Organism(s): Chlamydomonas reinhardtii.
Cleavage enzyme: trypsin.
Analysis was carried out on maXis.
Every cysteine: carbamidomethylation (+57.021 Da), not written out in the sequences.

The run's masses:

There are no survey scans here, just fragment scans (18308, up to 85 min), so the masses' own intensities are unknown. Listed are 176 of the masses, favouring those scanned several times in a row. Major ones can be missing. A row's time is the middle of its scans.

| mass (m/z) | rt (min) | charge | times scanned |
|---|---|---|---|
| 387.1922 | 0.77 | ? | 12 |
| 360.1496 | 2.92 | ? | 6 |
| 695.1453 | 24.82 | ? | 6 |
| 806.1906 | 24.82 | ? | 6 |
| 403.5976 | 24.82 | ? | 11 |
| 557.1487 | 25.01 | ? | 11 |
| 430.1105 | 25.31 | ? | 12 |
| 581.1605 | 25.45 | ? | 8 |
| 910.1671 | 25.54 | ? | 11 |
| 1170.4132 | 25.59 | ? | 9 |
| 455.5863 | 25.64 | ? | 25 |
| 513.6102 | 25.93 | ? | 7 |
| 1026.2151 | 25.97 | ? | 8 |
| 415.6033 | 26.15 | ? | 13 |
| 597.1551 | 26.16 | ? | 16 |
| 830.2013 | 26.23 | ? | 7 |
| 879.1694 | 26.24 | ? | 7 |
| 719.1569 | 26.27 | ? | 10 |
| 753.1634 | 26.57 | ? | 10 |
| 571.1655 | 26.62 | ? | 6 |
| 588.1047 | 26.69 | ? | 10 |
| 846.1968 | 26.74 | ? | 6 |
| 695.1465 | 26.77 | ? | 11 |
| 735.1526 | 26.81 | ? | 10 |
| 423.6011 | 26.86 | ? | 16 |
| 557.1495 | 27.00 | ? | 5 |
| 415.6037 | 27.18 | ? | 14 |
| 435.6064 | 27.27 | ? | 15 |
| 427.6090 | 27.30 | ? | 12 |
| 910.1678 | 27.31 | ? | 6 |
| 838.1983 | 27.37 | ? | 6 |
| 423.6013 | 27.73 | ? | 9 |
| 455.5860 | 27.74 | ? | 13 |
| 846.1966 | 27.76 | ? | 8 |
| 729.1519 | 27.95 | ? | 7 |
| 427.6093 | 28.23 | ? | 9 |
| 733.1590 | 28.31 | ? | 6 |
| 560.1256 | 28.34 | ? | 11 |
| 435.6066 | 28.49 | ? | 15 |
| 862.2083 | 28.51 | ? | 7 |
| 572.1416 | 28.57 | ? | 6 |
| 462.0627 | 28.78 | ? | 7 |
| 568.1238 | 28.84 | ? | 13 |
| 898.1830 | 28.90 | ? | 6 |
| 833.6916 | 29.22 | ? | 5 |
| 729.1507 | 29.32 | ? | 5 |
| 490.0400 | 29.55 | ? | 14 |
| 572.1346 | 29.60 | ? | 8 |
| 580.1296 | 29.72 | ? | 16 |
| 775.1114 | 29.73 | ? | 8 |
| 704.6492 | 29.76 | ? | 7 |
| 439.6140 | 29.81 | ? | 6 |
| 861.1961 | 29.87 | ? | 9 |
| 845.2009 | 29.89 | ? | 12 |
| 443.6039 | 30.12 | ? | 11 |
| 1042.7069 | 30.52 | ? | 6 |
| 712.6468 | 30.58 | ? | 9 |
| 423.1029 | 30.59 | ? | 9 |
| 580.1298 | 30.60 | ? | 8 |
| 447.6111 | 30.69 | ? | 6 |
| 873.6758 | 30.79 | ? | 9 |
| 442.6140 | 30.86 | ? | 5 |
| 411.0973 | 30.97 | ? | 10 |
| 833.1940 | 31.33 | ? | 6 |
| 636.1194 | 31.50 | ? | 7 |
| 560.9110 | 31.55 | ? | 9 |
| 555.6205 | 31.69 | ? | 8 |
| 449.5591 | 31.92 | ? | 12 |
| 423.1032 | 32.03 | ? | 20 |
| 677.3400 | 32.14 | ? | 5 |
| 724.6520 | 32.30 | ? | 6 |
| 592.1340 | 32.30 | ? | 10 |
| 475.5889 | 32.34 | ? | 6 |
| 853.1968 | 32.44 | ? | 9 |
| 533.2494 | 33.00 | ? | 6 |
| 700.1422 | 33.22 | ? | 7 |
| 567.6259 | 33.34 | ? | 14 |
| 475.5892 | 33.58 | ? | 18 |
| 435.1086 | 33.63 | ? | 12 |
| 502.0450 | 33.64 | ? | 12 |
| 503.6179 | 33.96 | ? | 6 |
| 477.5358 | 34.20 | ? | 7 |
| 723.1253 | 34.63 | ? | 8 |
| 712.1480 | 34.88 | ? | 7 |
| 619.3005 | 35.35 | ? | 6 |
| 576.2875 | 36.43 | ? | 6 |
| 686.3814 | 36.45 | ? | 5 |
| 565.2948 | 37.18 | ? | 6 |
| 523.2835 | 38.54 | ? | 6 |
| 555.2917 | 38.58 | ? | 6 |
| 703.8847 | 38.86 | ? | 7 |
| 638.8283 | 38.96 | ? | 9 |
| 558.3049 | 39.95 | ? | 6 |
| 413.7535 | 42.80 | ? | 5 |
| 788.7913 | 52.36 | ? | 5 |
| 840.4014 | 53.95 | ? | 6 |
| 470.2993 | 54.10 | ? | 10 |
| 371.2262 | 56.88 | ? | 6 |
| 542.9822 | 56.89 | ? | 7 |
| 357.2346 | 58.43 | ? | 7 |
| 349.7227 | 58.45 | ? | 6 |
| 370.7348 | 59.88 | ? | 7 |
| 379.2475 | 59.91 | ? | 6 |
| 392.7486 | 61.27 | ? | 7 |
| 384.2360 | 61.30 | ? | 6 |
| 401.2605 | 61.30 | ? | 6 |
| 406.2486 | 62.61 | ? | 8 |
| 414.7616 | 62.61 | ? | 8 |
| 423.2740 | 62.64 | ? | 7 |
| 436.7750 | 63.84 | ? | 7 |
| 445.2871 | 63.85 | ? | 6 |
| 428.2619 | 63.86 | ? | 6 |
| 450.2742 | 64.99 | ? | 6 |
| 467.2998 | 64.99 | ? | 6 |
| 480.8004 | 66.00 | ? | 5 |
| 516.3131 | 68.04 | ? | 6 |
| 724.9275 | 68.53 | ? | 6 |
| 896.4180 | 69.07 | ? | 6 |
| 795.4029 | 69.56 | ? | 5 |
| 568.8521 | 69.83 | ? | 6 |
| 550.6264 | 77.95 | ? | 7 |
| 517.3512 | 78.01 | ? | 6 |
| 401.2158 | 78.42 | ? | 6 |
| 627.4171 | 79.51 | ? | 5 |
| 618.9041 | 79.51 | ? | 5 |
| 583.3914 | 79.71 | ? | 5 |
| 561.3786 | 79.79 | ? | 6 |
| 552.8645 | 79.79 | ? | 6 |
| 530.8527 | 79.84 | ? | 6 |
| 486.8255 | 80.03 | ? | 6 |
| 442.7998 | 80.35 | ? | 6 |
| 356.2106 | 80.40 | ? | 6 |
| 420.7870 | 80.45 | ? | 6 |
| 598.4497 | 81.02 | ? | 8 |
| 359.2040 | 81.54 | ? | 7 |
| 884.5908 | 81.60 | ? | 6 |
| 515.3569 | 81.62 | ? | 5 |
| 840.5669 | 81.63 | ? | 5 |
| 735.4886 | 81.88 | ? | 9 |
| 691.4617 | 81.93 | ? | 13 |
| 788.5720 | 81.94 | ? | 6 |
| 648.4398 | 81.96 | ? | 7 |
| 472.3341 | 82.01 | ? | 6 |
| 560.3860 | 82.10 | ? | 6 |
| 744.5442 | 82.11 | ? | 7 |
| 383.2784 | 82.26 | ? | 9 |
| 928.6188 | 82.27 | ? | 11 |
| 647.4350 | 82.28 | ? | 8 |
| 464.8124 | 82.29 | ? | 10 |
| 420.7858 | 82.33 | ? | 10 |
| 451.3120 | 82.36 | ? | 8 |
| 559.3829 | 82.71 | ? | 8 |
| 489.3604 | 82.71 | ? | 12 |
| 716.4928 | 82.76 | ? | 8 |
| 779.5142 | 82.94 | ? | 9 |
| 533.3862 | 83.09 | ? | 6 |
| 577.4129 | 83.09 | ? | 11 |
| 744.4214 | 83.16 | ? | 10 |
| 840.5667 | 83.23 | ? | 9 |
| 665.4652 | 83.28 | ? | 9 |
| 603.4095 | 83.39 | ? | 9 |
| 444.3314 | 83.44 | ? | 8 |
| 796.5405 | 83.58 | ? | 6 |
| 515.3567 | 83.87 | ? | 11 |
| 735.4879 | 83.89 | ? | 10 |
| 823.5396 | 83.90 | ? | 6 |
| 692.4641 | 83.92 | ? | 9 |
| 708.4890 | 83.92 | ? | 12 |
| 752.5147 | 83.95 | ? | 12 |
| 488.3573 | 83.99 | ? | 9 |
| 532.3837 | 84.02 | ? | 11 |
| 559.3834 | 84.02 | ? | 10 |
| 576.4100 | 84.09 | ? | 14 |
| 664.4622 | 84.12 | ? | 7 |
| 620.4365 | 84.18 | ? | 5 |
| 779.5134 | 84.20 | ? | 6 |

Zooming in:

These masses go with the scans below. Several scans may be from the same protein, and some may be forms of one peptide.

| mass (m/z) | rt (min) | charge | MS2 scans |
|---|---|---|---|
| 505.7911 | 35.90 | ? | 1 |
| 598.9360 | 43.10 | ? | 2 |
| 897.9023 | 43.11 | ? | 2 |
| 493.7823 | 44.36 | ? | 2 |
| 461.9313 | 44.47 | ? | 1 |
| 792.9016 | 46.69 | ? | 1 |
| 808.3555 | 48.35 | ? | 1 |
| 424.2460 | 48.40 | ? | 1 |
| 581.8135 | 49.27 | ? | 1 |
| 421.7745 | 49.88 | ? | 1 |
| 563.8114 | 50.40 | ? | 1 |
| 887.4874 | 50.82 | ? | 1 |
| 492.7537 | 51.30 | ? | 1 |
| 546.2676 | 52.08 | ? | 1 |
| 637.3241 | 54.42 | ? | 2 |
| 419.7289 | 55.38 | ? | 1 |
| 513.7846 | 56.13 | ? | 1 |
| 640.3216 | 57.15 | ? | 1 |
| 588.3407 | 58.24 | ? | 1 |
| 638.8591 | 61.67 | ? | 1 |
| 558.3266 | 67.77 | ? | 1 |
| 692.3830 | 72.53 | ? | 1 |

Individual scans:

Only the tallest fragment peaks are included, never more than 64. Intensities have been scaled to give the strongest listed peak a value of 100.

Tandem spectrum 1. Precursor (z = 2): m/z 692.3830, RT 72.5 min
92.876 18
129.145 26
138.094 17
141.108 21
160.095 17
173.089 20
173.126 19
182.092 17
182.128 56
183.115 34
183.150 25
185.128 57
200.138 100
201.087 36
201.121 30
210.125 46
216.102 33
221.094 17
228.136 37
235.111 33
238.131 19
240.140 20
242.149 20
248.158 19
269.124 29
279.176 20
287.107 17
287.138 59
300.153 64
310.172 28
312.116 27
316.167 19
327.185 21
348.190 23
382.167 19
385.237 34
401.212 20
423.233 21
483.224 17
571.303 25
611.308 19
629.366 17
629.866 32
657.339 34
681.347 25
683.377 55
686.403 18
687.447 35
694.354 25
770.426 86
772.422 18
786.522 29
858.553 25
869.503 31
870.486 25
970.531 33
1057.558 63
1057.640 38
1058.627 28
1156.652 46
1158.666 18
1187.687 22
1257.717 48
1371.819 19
Match: QVVSTVISFFTR (99%)
Peak assignments: 200.138 is a_2, 210.125 is b_2-H2O, 228.136 is b_2, 310.172 is b_3-NH3, 423.233 is y_3, 483.224 is SFFT internal, 657.339 is y_5, 683.377 is p-H2O++, 770.426 is y_6, 869.503 is y_7, 970.531 is y_8, 1057.558 is y_9, 1156.652 is y_10

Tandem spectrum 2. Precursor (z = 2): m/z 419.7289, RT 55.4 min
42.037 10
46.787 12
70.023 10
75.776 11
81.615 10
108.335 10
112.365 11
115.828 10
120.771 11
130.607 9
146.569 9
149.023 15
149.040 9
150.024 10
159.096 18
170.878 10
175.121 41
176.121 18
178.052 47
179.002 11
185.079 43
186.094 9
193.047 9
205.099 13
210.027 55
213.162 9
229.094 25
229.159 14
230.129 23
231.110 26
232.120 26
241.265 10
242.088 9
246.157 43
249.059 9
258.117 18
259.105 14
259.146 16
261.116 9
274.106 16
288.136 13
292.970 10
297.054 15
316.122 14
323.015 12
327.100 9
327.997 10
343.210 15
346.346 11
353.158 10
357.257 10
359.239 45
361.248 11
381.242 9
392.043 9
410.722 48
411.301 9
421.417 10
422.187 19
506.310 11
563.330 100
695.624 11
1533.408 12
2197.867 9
Match: QFGFLAR (90%)
Peak assignments: 175.121 is y_1, 246.157 is y_2, 259.105 is b_2-NH3, 359.239 is y_3, 410.722 is p-H2O++, 506.310 is y_4, 563.330 is y_5

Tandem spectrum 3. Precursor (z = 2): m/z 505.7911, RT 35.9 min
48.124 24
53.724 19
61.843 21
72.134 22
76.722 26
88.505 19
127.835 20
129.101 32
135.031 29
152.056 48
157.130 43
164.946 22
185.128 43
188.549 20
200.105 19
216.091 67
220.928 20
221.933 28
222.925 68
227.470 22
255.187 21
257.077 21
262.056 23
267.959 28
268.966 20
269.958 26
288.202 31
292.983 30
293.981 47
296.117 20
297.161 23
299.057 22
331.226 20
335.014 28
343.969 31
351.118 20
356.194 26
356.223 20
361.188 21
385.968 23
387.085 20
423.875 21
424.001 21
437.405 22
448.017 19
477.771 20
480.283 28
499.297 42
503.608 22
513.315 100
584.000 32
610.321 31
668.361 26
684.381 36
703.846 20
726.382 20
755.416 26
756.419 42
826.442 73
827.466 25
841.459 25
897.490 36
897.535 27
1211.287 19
Match: IAAAGNPQIR (99%)
Peak assignments: 157.130 is a_2, 185.128 is b_2, 288.202 is y_2, 513.315 is y_4, 610.321 is y_5-NH3, 684.381 is y_6, 755.416 is y_7, 826.442 is y_8, 897.490 is y_9

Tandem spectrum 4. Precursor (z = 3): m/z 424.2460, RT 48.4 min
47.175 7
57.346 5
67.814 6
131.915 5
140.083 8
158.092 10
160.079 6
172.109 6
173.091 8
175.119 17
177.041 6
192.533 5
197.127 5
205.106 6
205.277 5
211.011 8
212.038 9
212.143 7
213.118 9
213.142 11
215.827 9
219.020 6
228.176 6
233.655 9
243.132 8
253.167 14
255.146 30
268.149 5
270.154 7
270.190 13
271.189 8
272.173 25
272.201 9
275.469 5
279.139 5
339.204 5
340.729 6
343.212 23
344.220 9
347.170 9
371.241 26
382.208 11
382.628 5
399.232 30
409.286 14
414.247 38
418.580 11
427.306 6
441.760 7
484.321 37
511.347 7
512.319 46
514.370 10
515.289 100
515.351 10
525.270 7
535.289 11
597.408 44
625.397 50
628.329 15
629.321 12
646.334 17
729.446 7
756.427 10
Match: LREILMTAAPR (99%)
Peak assignments: 158.092 is y_1-NH3, 172.109 is y_3++, 173.091 is TA internal, 175.119 is y_1, 243.132 is EI internal, 253.167 is b_2-NH3, 255.146 is y_2-NH3, 270.190 is b_2, 272.173 is y_2, 343.212 is y_3, 371.241 is a_3, 382.208 is b_3-NH3, 399.232 is b_3, 414.247 is y_4, 418.580 is p-NH3+++, 484.321 is a_4, 512.319 is b_4, 515.289 is y_5, 597.408 is a_5, 625.397 is b_5, 628.329 is y_6-H2O, 646.334 is y_6

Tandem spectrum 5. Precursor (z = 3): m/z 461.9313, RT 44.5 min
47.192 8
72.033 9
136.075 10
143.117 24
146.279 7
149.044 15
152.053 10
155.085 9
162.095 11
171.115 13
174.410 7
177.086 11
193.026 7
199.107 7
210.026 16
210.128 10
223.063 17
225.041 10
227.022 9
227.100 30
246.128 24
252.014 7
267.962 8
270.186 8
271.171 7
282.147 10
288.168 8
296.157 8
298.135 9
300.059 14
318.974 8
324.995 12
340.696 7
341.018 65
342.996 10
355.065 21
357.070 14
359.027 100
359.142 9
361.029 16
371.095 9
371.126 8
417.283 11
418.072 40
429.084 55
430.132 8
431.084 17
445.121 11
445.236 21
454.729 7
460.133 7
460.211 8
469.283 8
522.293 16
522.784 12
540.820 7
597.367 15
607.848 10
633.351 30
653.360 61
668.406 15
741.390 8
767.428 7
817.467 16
Match: AVVAPEAIESAAKK (90%)
Peak assignments: 143.117 is a_2, 171.115 is b_2, 270.186 is b_3, 417.283 is y_4, 522.293 is y_10++, 633.351 is y_6, 817.467 is y_8

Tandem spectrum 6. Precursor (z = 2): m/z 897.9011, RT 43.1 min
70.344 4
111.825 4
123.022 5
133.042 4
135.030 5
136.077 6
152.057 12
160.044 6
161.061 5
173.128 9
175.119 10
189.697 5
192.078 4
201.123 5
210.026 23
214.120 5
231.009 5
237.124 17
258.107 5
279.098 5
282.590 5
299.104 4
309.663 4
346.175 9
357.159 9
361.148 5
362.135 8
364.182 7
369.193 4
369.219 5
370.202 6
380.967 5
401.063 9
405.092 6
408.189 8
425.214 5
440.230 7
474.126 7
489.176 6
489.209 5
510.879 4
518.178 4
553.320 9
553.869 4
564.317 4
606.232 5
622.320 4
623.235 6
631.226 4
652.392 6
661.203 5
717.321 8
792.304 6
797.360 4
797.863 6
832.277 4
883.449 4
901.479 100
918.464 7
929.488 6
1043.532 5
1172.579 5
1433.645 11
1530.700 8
Match: TYDENENYNVIAGHR (99%)
Peak assignments: 136.077 is immonium Y, 175.119 is y_1, 237.124 is a_2, 362.135 is b_3-H2O, 369.193 is y_3, 440.230 is y_4, 553.320 is y_5, 623.235 is b_5, 652.392 is y_6, 929.488 is y_8, 1043.532 is y_9, 1172.579 is y_10, 1530.700 is y_13

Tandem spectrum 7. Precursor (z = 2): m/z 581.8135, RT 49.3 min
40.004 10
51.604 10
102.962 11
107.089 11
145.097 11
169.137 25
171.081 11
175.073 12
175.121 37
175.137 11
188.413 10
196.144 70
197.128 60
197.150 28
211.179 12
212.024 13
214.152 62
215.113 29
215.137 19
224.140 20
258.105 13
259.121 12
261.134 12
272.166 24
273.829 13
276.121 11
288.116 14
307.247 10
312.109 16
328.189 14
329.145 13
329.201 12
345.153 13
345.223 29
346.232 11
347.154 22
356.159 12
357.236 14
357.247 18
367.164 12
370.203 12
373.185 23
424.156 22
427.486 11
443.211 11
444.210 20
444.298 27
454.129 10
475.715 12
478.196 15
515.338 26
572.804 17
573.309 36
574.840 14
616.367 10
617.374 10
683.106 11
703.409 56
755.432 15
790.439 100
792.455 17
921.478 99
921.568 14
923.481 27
Match: QLMSSTAVLGR (99%)
Peak assignments: 175.073 is SS internal, 175.121 is y_1, 214.152 is a_2, 215.113 is y_2-NH3, 224.140 is b_2-H2O, 345.223 is y_3, 347.154 is SSTA internal, 356.159 is b_3-NH3, 373.185 is b_3, 444.298 is y_4, 515.338 is y_5, 572.804 is p-H2O++, 573.309 is p-NH3++, 616.367 is y_6, 703.409 is y_7, 790.439 is y_8, 921.478 is y_9

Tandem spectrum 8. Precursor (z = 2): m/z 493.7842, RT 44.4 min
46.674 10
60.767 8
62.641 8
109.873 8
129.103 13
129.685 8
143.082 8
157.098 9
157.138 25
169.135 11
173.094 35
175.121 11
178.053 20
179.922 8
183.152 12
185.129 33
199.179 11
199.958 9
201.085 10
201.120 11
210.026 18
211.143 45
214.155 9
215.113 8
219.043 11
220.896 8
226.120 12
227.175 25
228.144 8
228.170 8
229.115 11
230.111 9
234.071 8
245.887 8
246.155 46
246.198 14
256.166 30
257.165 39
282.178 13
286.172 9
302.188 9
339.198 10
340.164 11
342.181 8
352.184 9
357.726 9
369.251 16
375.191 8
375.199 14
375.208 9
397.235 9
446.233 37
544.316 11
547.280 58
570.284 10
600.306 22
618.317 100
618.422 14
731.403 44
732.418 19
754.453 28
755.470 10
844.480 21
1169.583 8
Match: AALLATAEAR (99%)
Peak assignments: 143.082 is b_2, 175.121 is y_1, 228.144 is y_2-H2O, 228.170 is a_3, 246.155 is y_2, 256.166 is b_3, 369.251 is b_4, 375.199 is y_3, 446.233 is y_4, 547.280 is y_5, 600.306 is y_6-H2O, 618.317 is y_6, 731.403 is y_7, 844.480 is y_8

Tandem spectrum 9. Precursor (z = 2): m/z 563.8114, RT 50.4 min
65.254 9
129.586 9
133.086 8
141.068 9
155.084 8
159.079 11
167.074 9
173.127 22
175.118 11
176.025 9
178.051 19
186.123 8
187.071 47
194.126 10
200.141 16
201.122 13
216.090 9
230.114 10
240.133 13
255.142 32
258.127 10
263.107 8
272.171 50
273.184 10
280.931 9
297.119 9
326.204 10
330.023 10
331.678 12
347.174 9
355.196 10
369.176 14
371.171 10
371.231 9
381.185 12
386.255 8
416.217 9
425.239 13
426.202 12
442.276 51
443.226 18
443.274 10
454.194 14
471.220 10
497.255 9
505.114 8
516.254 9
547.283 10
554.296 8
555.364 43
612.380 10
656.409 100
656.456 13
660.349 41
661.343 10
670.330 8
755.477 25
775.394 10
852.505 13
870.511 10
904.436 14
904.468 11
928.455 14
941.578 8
Match: GEANVTLGIPR (99%)
Peak assignments: 159.079 is a_2, 173.127 is VT-CO internal, 175.118 is y_1, 187.071 is b_2, 201.122 is VT internal, 230.114 is a_3, 255.142 is y_2-NH3, 272.171 is y_2, 371.231 is VTLG internal, 442.276 is y_4, 443.226 is a_5, 454.194 is b_5-NH3, 471.220 is b_5, 555.364 is y_5, 656.409 is y_6, 755.477 is y_7

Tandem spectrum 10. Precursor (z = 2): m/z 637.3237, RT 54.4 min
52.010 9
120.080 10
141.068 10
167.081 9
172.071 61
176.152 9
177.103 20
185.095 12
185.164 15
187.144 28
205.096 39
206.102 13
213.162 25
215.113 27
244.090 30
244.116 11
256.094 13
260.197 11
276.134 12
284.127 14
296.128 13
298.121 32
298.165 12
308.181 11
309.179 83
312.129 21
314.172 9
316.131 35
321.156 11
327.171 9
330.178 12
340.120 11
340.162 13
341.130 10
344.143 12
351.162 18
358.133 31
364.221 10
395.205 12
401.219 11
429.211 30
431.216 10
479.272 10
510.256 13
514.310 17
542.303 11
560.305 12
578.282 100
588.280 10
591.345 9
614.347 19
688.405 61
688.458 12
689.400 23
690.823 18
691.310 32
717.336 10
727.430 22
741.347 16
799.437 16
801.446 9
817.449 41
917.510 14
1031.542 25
Match: GGGADVEPSMLLK (99%)
Peak assignments: 172.071 is b_3, 244.090 is GAD internal, 260.197 is y_2, 298.121 is PSM-H2O internal, 316.131 is PSM internal, 340.120 is b_5-H2O, 344.143 is DVE internal, 358.133 is b_5, 542.303 is PSMLL internal, 591.345 is y_5, 688.405 is y_6, 799.437 is y_7-H2O, 817.449 is y_7, 1031.542 is y_9

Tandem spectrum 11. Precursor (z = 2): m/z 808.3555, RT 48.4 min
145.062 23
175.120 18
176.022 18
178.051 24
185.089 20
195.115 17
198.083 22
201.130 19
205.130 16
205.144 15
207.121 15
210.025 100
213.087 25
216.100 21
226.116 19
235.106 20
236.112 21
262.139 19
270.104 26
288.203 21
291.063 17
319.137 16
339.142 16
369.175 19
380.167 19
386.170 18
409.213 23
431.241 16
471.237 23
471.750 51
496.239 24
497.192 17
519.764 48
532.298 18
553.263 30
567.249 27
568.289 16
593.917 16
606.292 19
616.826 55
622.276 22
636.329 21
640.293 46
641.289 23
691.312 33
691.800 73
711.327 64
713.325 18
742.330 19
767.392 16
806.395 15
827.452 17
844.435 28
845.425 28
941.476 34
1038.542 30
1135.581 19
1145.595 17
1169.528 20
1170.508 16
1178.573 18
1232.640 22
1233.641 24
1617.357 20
Match: FSPDGQCIASGSFDK (99%)
Peak assignments: 235.106 is b_2, 262.139 is y_2, 409.213 is y_3, 496.239 is y_4, 553.263 is y_5, 622.276 is y_6-H2O, 640.293 is y_6, 691.312 is y_13++, 711.327 is y_7, 806.395 is y_8-H2O, 1169.528 is y_11

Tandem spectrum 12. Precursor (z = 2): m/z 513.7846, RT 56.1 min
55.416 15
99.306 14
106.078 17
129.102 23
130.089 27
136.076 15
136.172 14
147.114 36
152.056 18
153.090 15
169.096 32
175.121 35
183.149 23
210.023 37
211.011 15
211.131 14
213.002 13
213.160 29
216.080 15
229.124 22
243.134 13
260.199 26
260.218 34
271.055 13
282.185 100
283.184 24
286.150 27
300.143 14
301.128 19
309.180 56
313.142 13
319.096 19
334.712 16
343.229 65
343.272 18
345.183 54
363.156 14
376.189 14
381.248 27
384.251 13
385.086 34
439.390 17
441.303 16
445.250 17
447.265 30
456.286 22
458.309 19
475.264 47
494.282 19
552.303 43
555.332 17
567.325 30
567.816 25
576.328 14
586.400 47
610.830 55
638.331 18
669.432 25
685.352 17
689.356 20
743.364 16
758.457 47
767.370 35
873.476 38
Match: (pyro)-QLLHYEIK (98%)
Peak assignments: 129.102 is y_1-H2O, 136.076 is immonium Y, 147.114 is y_1, 260.199 is y_2, 345.183 is y_5++, 475.264 is b_4, 552.303 is y_4, 638.331 is b_5, 689.356 is y_5, 767.370 is b_6

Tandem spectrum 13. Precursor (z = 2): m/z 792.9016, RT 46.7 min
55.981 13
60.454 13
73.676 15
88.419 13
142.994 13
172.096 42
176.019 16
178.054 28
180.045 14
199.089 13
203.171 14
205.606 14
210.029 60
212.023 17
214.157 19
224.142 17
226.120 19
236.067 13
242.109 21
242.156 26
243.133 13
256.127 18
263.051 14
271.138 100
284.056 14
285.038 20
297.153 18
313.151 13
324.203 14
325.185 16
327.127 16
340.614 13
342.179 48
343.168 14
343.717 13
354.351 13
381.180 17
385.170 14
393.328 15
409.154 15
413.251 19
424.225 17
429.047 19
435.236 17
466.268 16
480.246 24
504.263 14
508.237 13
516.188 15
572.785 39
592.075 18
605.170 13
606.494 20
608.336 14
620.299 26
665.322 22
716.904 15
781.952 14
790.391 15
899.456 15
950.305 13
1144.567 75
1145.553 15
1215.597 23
Match: VNGVAPGPIDGTAGMTK (90%)
Peak assignments: 271.138 is b_3, 325.185 is GVAP internal, 480.246 is PGPID internal, 572.785 is y_12++, 665.322 is y_7, 1144.567 is y_12, 1215.597 is y_13

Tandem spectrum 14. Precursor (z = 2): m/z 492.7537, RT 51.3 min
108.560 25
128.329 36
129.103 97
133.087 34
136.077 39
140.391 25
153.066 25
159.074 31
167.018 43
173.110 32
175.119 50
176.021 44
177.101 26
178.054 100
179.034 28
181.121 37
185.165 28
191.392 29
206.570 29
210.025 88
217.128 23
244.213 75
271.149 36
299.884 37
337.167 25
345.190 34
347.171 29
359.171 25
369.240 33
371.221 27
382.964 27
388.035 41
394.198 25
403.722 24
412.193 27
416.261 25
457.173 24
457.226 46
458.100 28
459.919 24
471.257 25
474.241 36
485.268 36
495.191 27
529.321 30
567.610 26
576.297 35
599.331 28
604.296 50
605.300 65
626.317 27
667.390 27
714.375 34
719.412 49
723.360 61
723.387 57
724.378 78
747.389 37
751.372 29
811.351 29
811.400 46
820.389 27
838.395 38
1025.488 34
Match: NRWFFSK (90%)
Peak assignments: 129.103 is y_1-H2O, 271.149 is b_2, 457.226 is b_3, 576.297 is a_4, 604.296 is b_4, 714.375 is y_5, 751.372 is b_5, 820.389 is b_6-H2O, 838.395 is b_6

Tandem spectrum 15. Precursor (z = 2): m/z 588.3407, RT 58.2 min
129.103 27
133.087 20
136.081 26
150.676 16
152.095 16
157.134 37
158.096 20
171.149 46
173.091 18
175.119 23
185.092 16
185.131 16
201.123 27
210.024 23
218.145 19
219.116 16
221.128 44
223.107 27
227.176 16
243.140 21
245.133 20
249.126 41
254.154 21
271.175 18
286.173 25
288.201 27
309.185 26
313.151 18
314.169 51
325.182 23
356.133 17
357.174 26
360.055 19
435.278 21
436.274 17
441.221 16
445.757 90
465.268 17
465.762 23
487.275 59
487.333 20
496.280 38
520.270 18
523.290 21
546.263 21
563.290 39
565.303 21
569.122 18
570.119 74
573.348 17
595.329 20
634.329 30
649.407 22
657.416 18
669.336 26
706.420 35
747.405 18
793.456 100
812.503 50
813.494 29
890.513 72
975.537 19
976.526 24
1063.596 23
Match: LATPSGTIFLR (99%)
Peak assignments: 157.134 is a_2, 175.119 is y_1, 185.131 is b_2, 271.175 is y_2-NH3, 286.173 is b_3, 288.201 is y_2, 357.174 is ATPS internal, 435.278 is y_3, 445.757 is y_8++, 487.275 is y_9-H2O++, 496.280 is y_9++, 523.290 is y_10-NH3++, 649.407 is y_5, 706.420 is y_6, 793.456 is y_7, 890.513 is y_8

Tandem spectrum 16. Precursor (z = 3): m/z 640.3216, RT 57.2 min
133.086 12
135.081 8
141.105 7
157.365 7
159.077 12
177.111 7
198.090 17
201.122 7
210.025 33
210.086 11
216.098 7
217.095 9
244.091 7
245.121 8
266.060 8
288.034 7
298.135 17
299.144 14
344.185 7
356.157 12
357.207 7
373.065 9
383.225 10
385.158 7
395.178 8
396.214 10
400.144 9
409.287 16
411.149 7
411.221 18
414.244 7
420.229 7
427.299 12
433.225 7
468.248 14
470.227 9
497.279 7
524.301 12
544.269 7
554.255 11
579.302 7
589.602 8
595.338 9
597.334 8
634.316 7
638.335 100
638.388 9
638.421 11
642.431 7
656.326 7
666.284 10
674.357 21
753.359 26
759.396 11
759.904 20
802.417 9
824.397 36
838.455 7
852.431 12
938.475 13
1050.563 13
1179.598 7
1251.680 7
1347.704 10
Match: GSAGEGLPAELLADPASHAR (90%)
Peak assignments: 198.090 is b_3-H2O, 216.098 is b_3, 244.091 is GEG internal, 411.221 is LPAE internal, 524.301 is PAELL internal, 554.255 is b_7-H2O, 595.338 is PAELLA internal, 634.316 is p-H2O+++, 638.335 is y_6, 674.357 is y_13++, 753.359 is y_7, 759.396 is y_15++, 759.904 is y_15++ isotope, 824.397 is y_8, 852.431 is y_17++, 1050.563 is y_10, 1179.598 is y_11, 1347.704 is y_13

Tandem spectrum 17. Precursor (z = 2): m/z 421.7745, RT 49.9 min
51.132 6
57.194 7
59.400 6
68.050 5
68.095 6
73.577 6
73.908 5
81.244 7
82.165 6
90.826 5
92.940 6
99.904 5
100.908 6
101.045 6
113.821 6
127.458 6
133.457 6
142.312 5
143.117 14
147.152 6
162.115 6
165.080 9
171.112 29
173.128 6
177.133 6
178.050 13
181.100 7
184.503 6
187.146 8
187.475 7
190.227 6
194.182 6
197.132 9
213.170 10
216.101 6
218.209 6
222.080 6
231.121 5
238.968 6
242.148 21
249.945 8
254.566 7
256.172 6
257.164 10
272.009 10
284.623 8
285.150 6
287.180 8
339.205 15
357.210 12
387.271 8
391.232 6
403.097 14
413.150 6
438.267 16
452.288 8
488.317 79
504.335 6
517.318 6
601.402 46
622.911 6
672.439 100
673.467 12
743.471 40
Match: VAAITLVR (99%)
Peak assignments: 143.117 is a_2, 171.112 is b_2, 242.148 is b_3, 257.164 is y_2-NH3, 357.210 is AAIT internal, 387.271 is y_3, 438.267 is b_5-H2O, 488.317 is y_4, 601.402 is y_5, 672.439 is y_6, 743.471 is y_7

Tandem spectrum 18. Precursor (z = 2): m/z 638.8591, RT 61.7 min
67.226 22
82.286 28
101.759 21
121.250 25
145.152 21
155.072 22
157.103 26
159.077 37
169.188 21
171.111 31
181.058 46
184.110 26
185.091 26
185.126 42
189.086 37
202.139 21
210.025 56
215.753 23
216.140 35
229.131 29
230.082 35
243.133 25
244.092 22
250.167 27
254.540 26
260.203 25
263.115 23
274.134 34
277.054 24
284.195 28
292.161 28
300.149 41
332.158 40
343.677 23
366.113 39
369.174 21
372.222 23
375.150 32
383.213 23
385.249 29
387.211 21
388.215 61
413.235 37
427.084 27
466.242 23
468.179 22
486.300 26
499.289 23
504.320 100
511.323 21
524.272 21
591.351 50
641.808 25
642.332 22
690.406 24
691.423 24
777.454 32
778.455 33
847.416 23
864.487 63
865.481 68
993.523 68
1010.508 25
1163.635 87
Match: IGIESSVSPFLK (99%)
Peak assignments: 171.111 is b_2, 284.195 is b_3, 332.158 is SPF internal, 413.235 is b_4, 504.320 is y_4, 591.351 is y_5, 690.406 is y_6, 777.454 is y_7, 864.487 is y_8, 993.523 is y_9, 1163.635 is y_11

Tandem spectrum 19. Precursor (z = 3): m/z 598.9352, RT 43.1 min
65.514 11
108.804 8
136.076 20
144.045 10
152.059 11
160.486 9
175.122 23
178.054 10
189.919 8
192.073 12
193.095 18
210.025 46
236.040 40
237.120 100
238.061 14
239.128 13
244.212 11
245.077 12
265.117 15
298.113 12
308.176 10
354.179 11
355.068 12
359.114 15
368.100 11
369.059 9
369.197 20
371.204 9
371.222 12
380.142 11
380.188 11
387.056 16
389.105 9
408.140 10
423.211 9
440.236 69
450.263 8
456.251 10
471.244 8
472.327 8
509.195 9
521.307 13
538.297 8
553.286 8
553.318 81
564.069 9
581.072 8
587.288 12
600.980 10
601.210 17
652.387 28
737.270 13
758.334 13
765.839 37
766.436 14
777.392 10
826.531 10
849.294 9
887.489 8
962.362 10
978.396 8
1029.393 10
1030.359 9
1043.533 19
Same neutral mass as scan 6, at another charge and at about the same time. Recurring here: scan 6's y_1, y_3, y_4, y_5, y_6 and y_9.
Match: TYDENENYNVIAGHR (99%)
Peak assignments: 136.076 is immonium Y, 175.122 is y_1, 237.120 is a_2, 245.077 is DE internal, 265.117 is b_2, 369.197 is y_3, 380.142 is b_3, 408.140 is YDE internal, 423.211 is y_4-NH3, 440.236 is y_4, 509.195 is b_4, 553.318 is y_5, 652.387 is y_6, 765.839 is y_13++, 766.436 is y_7, 849.294 is b_7-NH3, 1029.393 is b_8, 1043.533 is y_9

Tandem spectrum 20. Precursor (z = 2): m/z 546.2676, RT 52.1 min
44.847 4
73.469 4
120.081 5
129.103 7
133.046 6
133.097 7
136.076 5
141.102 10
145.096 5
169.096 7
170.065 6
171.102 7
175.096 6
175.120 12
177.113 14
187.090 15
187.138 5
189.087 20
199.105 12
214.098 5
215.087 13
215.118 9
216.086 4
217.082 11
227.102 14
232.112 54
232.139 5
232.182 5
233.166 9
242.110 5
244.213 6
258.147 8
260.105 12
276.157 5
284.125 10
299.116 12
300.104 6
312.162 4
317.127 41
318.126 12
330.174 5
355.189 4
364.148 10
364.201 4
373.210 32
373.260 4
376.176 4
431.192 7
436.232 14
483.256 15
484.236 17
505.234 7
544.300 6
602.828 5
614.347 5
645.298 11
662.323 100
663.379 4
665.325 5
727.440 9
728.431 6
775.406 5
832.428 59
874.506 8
Match: CVGLPEGFGR (99%)
Peak assignments: 120.081 is immonium F, 175.120 is y_1, 227.102 is PE internal, 232.112 is a_2, 232.139 is y_2, 260.105 is b_2, 284.125 is PEG internal, 299.116 is b_3-H2O, 317.127 is b_3, 431.192 is PEGF internal, 436.232 is y_4, 645.298 is y_6-NH3, 662.323 is y_6, 775.406 is y_7, 832.428 is y_8

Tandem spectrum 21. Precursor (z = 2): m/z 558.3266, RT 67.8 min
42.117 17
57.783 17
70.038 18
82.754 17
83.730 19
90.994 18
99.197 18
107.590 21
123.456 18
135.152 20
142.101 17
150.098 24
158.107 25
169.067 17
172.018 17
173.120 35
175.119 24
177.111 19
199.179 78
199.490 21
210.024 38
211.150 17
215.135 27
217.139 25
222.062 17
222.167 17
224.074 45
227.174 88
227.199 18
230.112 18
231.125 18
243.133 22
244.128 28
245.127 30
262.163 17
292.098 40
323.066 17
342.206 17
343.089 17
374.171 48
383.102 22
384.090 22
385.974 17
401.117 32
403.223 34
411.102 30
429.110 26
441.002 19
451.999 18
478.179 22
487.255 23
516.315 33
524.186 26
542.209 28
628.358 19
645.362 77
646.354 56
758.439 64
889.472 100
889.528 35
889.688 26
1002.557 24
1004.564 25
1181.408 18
Match: LLMLEIVER (99%)
Peak assignments: 175.119 is y_1, 199.179 is a_2, 227.174 is b_2, 374.171 is MLE internal, 403.223 is y_3, 487.255 is LMLE internal, 516.315 is y_4, 645.362 is y_5, 758.439 is y_6, 889.472 is y_7, 1002.557 is y_8

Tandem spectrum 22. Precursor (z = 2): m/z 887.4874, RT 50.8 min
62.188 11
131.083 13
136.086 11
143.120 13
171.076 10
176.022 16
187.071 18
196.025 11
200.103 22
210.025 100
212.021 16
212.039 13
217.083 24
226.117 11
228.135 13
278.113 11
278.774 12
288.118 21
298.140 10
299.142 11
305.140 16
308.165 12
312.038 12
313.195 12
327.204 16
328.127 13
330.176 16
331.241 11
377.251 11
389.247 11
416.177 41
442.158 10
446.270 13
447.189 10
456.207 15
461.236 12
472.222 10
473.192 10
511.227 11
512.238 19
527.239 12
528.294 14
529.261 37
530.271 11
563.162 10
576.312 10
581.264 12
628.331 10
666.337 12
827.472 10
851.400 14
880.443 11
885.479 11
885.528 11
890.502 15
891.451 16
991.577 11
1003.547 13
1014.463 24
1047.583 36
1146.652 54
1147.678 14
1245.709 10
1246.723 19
Match: TDAQLVVGSVTKEGITR (99%)
Peak assignments: 217.083 is b_2, 288.118 is b_3, 389.247 is y_3, 416.177 is b_4, 446.270 is y_4, 512.238 is b_5-NH3, 529.261 is b_5, 628.331 is b_6, 885.528 is y_8-H2O, 1047.583 is y_10, 1146.652 is y_11, 1245.709 is y_12

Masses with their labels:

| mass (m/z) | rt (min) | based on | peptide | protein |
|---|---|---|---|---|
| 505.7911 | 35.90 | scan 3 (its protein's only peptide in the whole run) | IAAAGNPQIR | Target of rapamycin complex subunit LST8 (A8JDD2) (rests on one peptide) |
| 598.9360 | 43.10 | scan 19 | TYDENENYNVIAGHR | Uncharacterized protein (A0A2K3DMA3) |
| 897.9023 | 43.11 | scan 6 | TYDENENYNVIAGHR | Uncharacterized protein (A0A2K3DMA3) |
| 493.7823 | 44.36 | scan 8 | AALLATAEAR | DNA-directed RNA polymerase subunit (A0A2K3D4R2) |
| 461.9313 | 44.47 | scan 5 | AVVAPEAIESAAKK | 60S ribosomal protein L27 (A8IQC1) |
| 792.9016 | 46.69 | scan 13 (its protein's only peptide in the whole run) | VNGVAPGPIDGTAGMTK | 2,4-dienoyl-CoA reductase [(3E)-enoyl-CoA-producing] (A0A2K3CR15) (rests on one peptide) |
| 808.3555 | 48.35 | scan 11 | FSPDGQCIASGSFDK | Uncharacterized protein (A0A2K3DMA3) |
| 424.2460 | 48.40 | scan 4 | LREILMTAAPR | DNA-directed RNA polymerase subunit (A0A2K3D4R2) |
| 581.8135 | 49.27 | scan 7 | QLMSSTAVLGR | DNA-directed RNA polymerase subunit (A0A2K3D4R2) |
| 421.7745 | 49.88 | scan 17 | VAAITLVR | DNA-directed RNA polymerase subunit (A0A2K3D4R2) |
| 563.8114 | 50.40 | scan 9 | GEANVTLGIPR | DNA-directed RNA polymerase subunit (A0A2K3D4R2) |
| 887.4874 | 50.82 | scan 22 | TDAQLVVGSVTKEGITR | Uncharacterized protein (A0A2K3DMA3) |
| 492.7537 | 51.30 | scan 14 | NRWFFSK | 60S ribosomal protein L27 (A8IQC1) |
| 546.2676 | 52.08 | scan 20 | CVGLPEGFGR | DNA-directed RNA polymerase subunit (A0A2K3D4R2) |
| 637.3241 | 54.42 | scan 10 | GGGADVEPSMLLK | Uncharacterized protein (A0A2K3DMA3) |
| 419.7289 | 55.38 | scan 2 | QFGFLAR | DNA-directed RNA polymerase subunit (A0A2K3D4R2) |
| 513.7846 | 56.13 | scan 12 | (pyro)-QLLHYEIK | DNA-directed RNA polymerase subunit (A0A2K3D4R2) |
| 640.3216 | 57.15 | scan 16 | GSAGEGLPAELLADPASHAR | DNA-directed RNA polymerase subunit (A0A2K3D4R2) |
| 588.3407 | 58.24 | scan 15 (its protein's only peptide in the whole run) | LATPSGTIFLR | PH domain-containing protein (A0A2K3CT15) (rests on one peptide) |
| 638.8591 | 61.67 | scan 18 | IGIESSVSPFLK | DNA-directed RNA polymerase subunit (A0A2K3D4R2) |
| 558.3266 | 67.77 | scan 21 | LLMLEIVER | DNA-directed RNA polymerase subunit (A0A2K3D4R2) |
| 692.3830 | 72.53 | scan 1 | QVVSTVISFFTR | DNA-directed RNA polymerase subunit (A0A2K3D4R2) |

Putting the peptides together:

- Scans 1, 2, 4, 7, 8, 9, 12, 16, 17, 18, 20 and 21: 12 peptides of DNA-directed RNA polymerase subunit (CHLRE_12g529600v5, A0A2K3D4R2). These scans cover residues 666-676, 888-899, 999-1008, 1027-1054, 1247-1253, 1441-1462, 1510-1519, 1723-1739 and 1843-1854 of its 1909 residues.
- Scans 5 and 14: 2 peptides of 60S ribosomal protein L27 (CHLRE_17g701650v5, A8IQC1). These scans cover residues 93-106 and 126-132 of its 135 residues.
- Scans 6, 10, 11, 19 and 22: 4 peptides of Uncharacterized protein (CHLRE_06g255400v5, A0A2K3DMA3). These scans cover residues 34-50, 73-87, 94-108 and 224-236 of its 362 residues.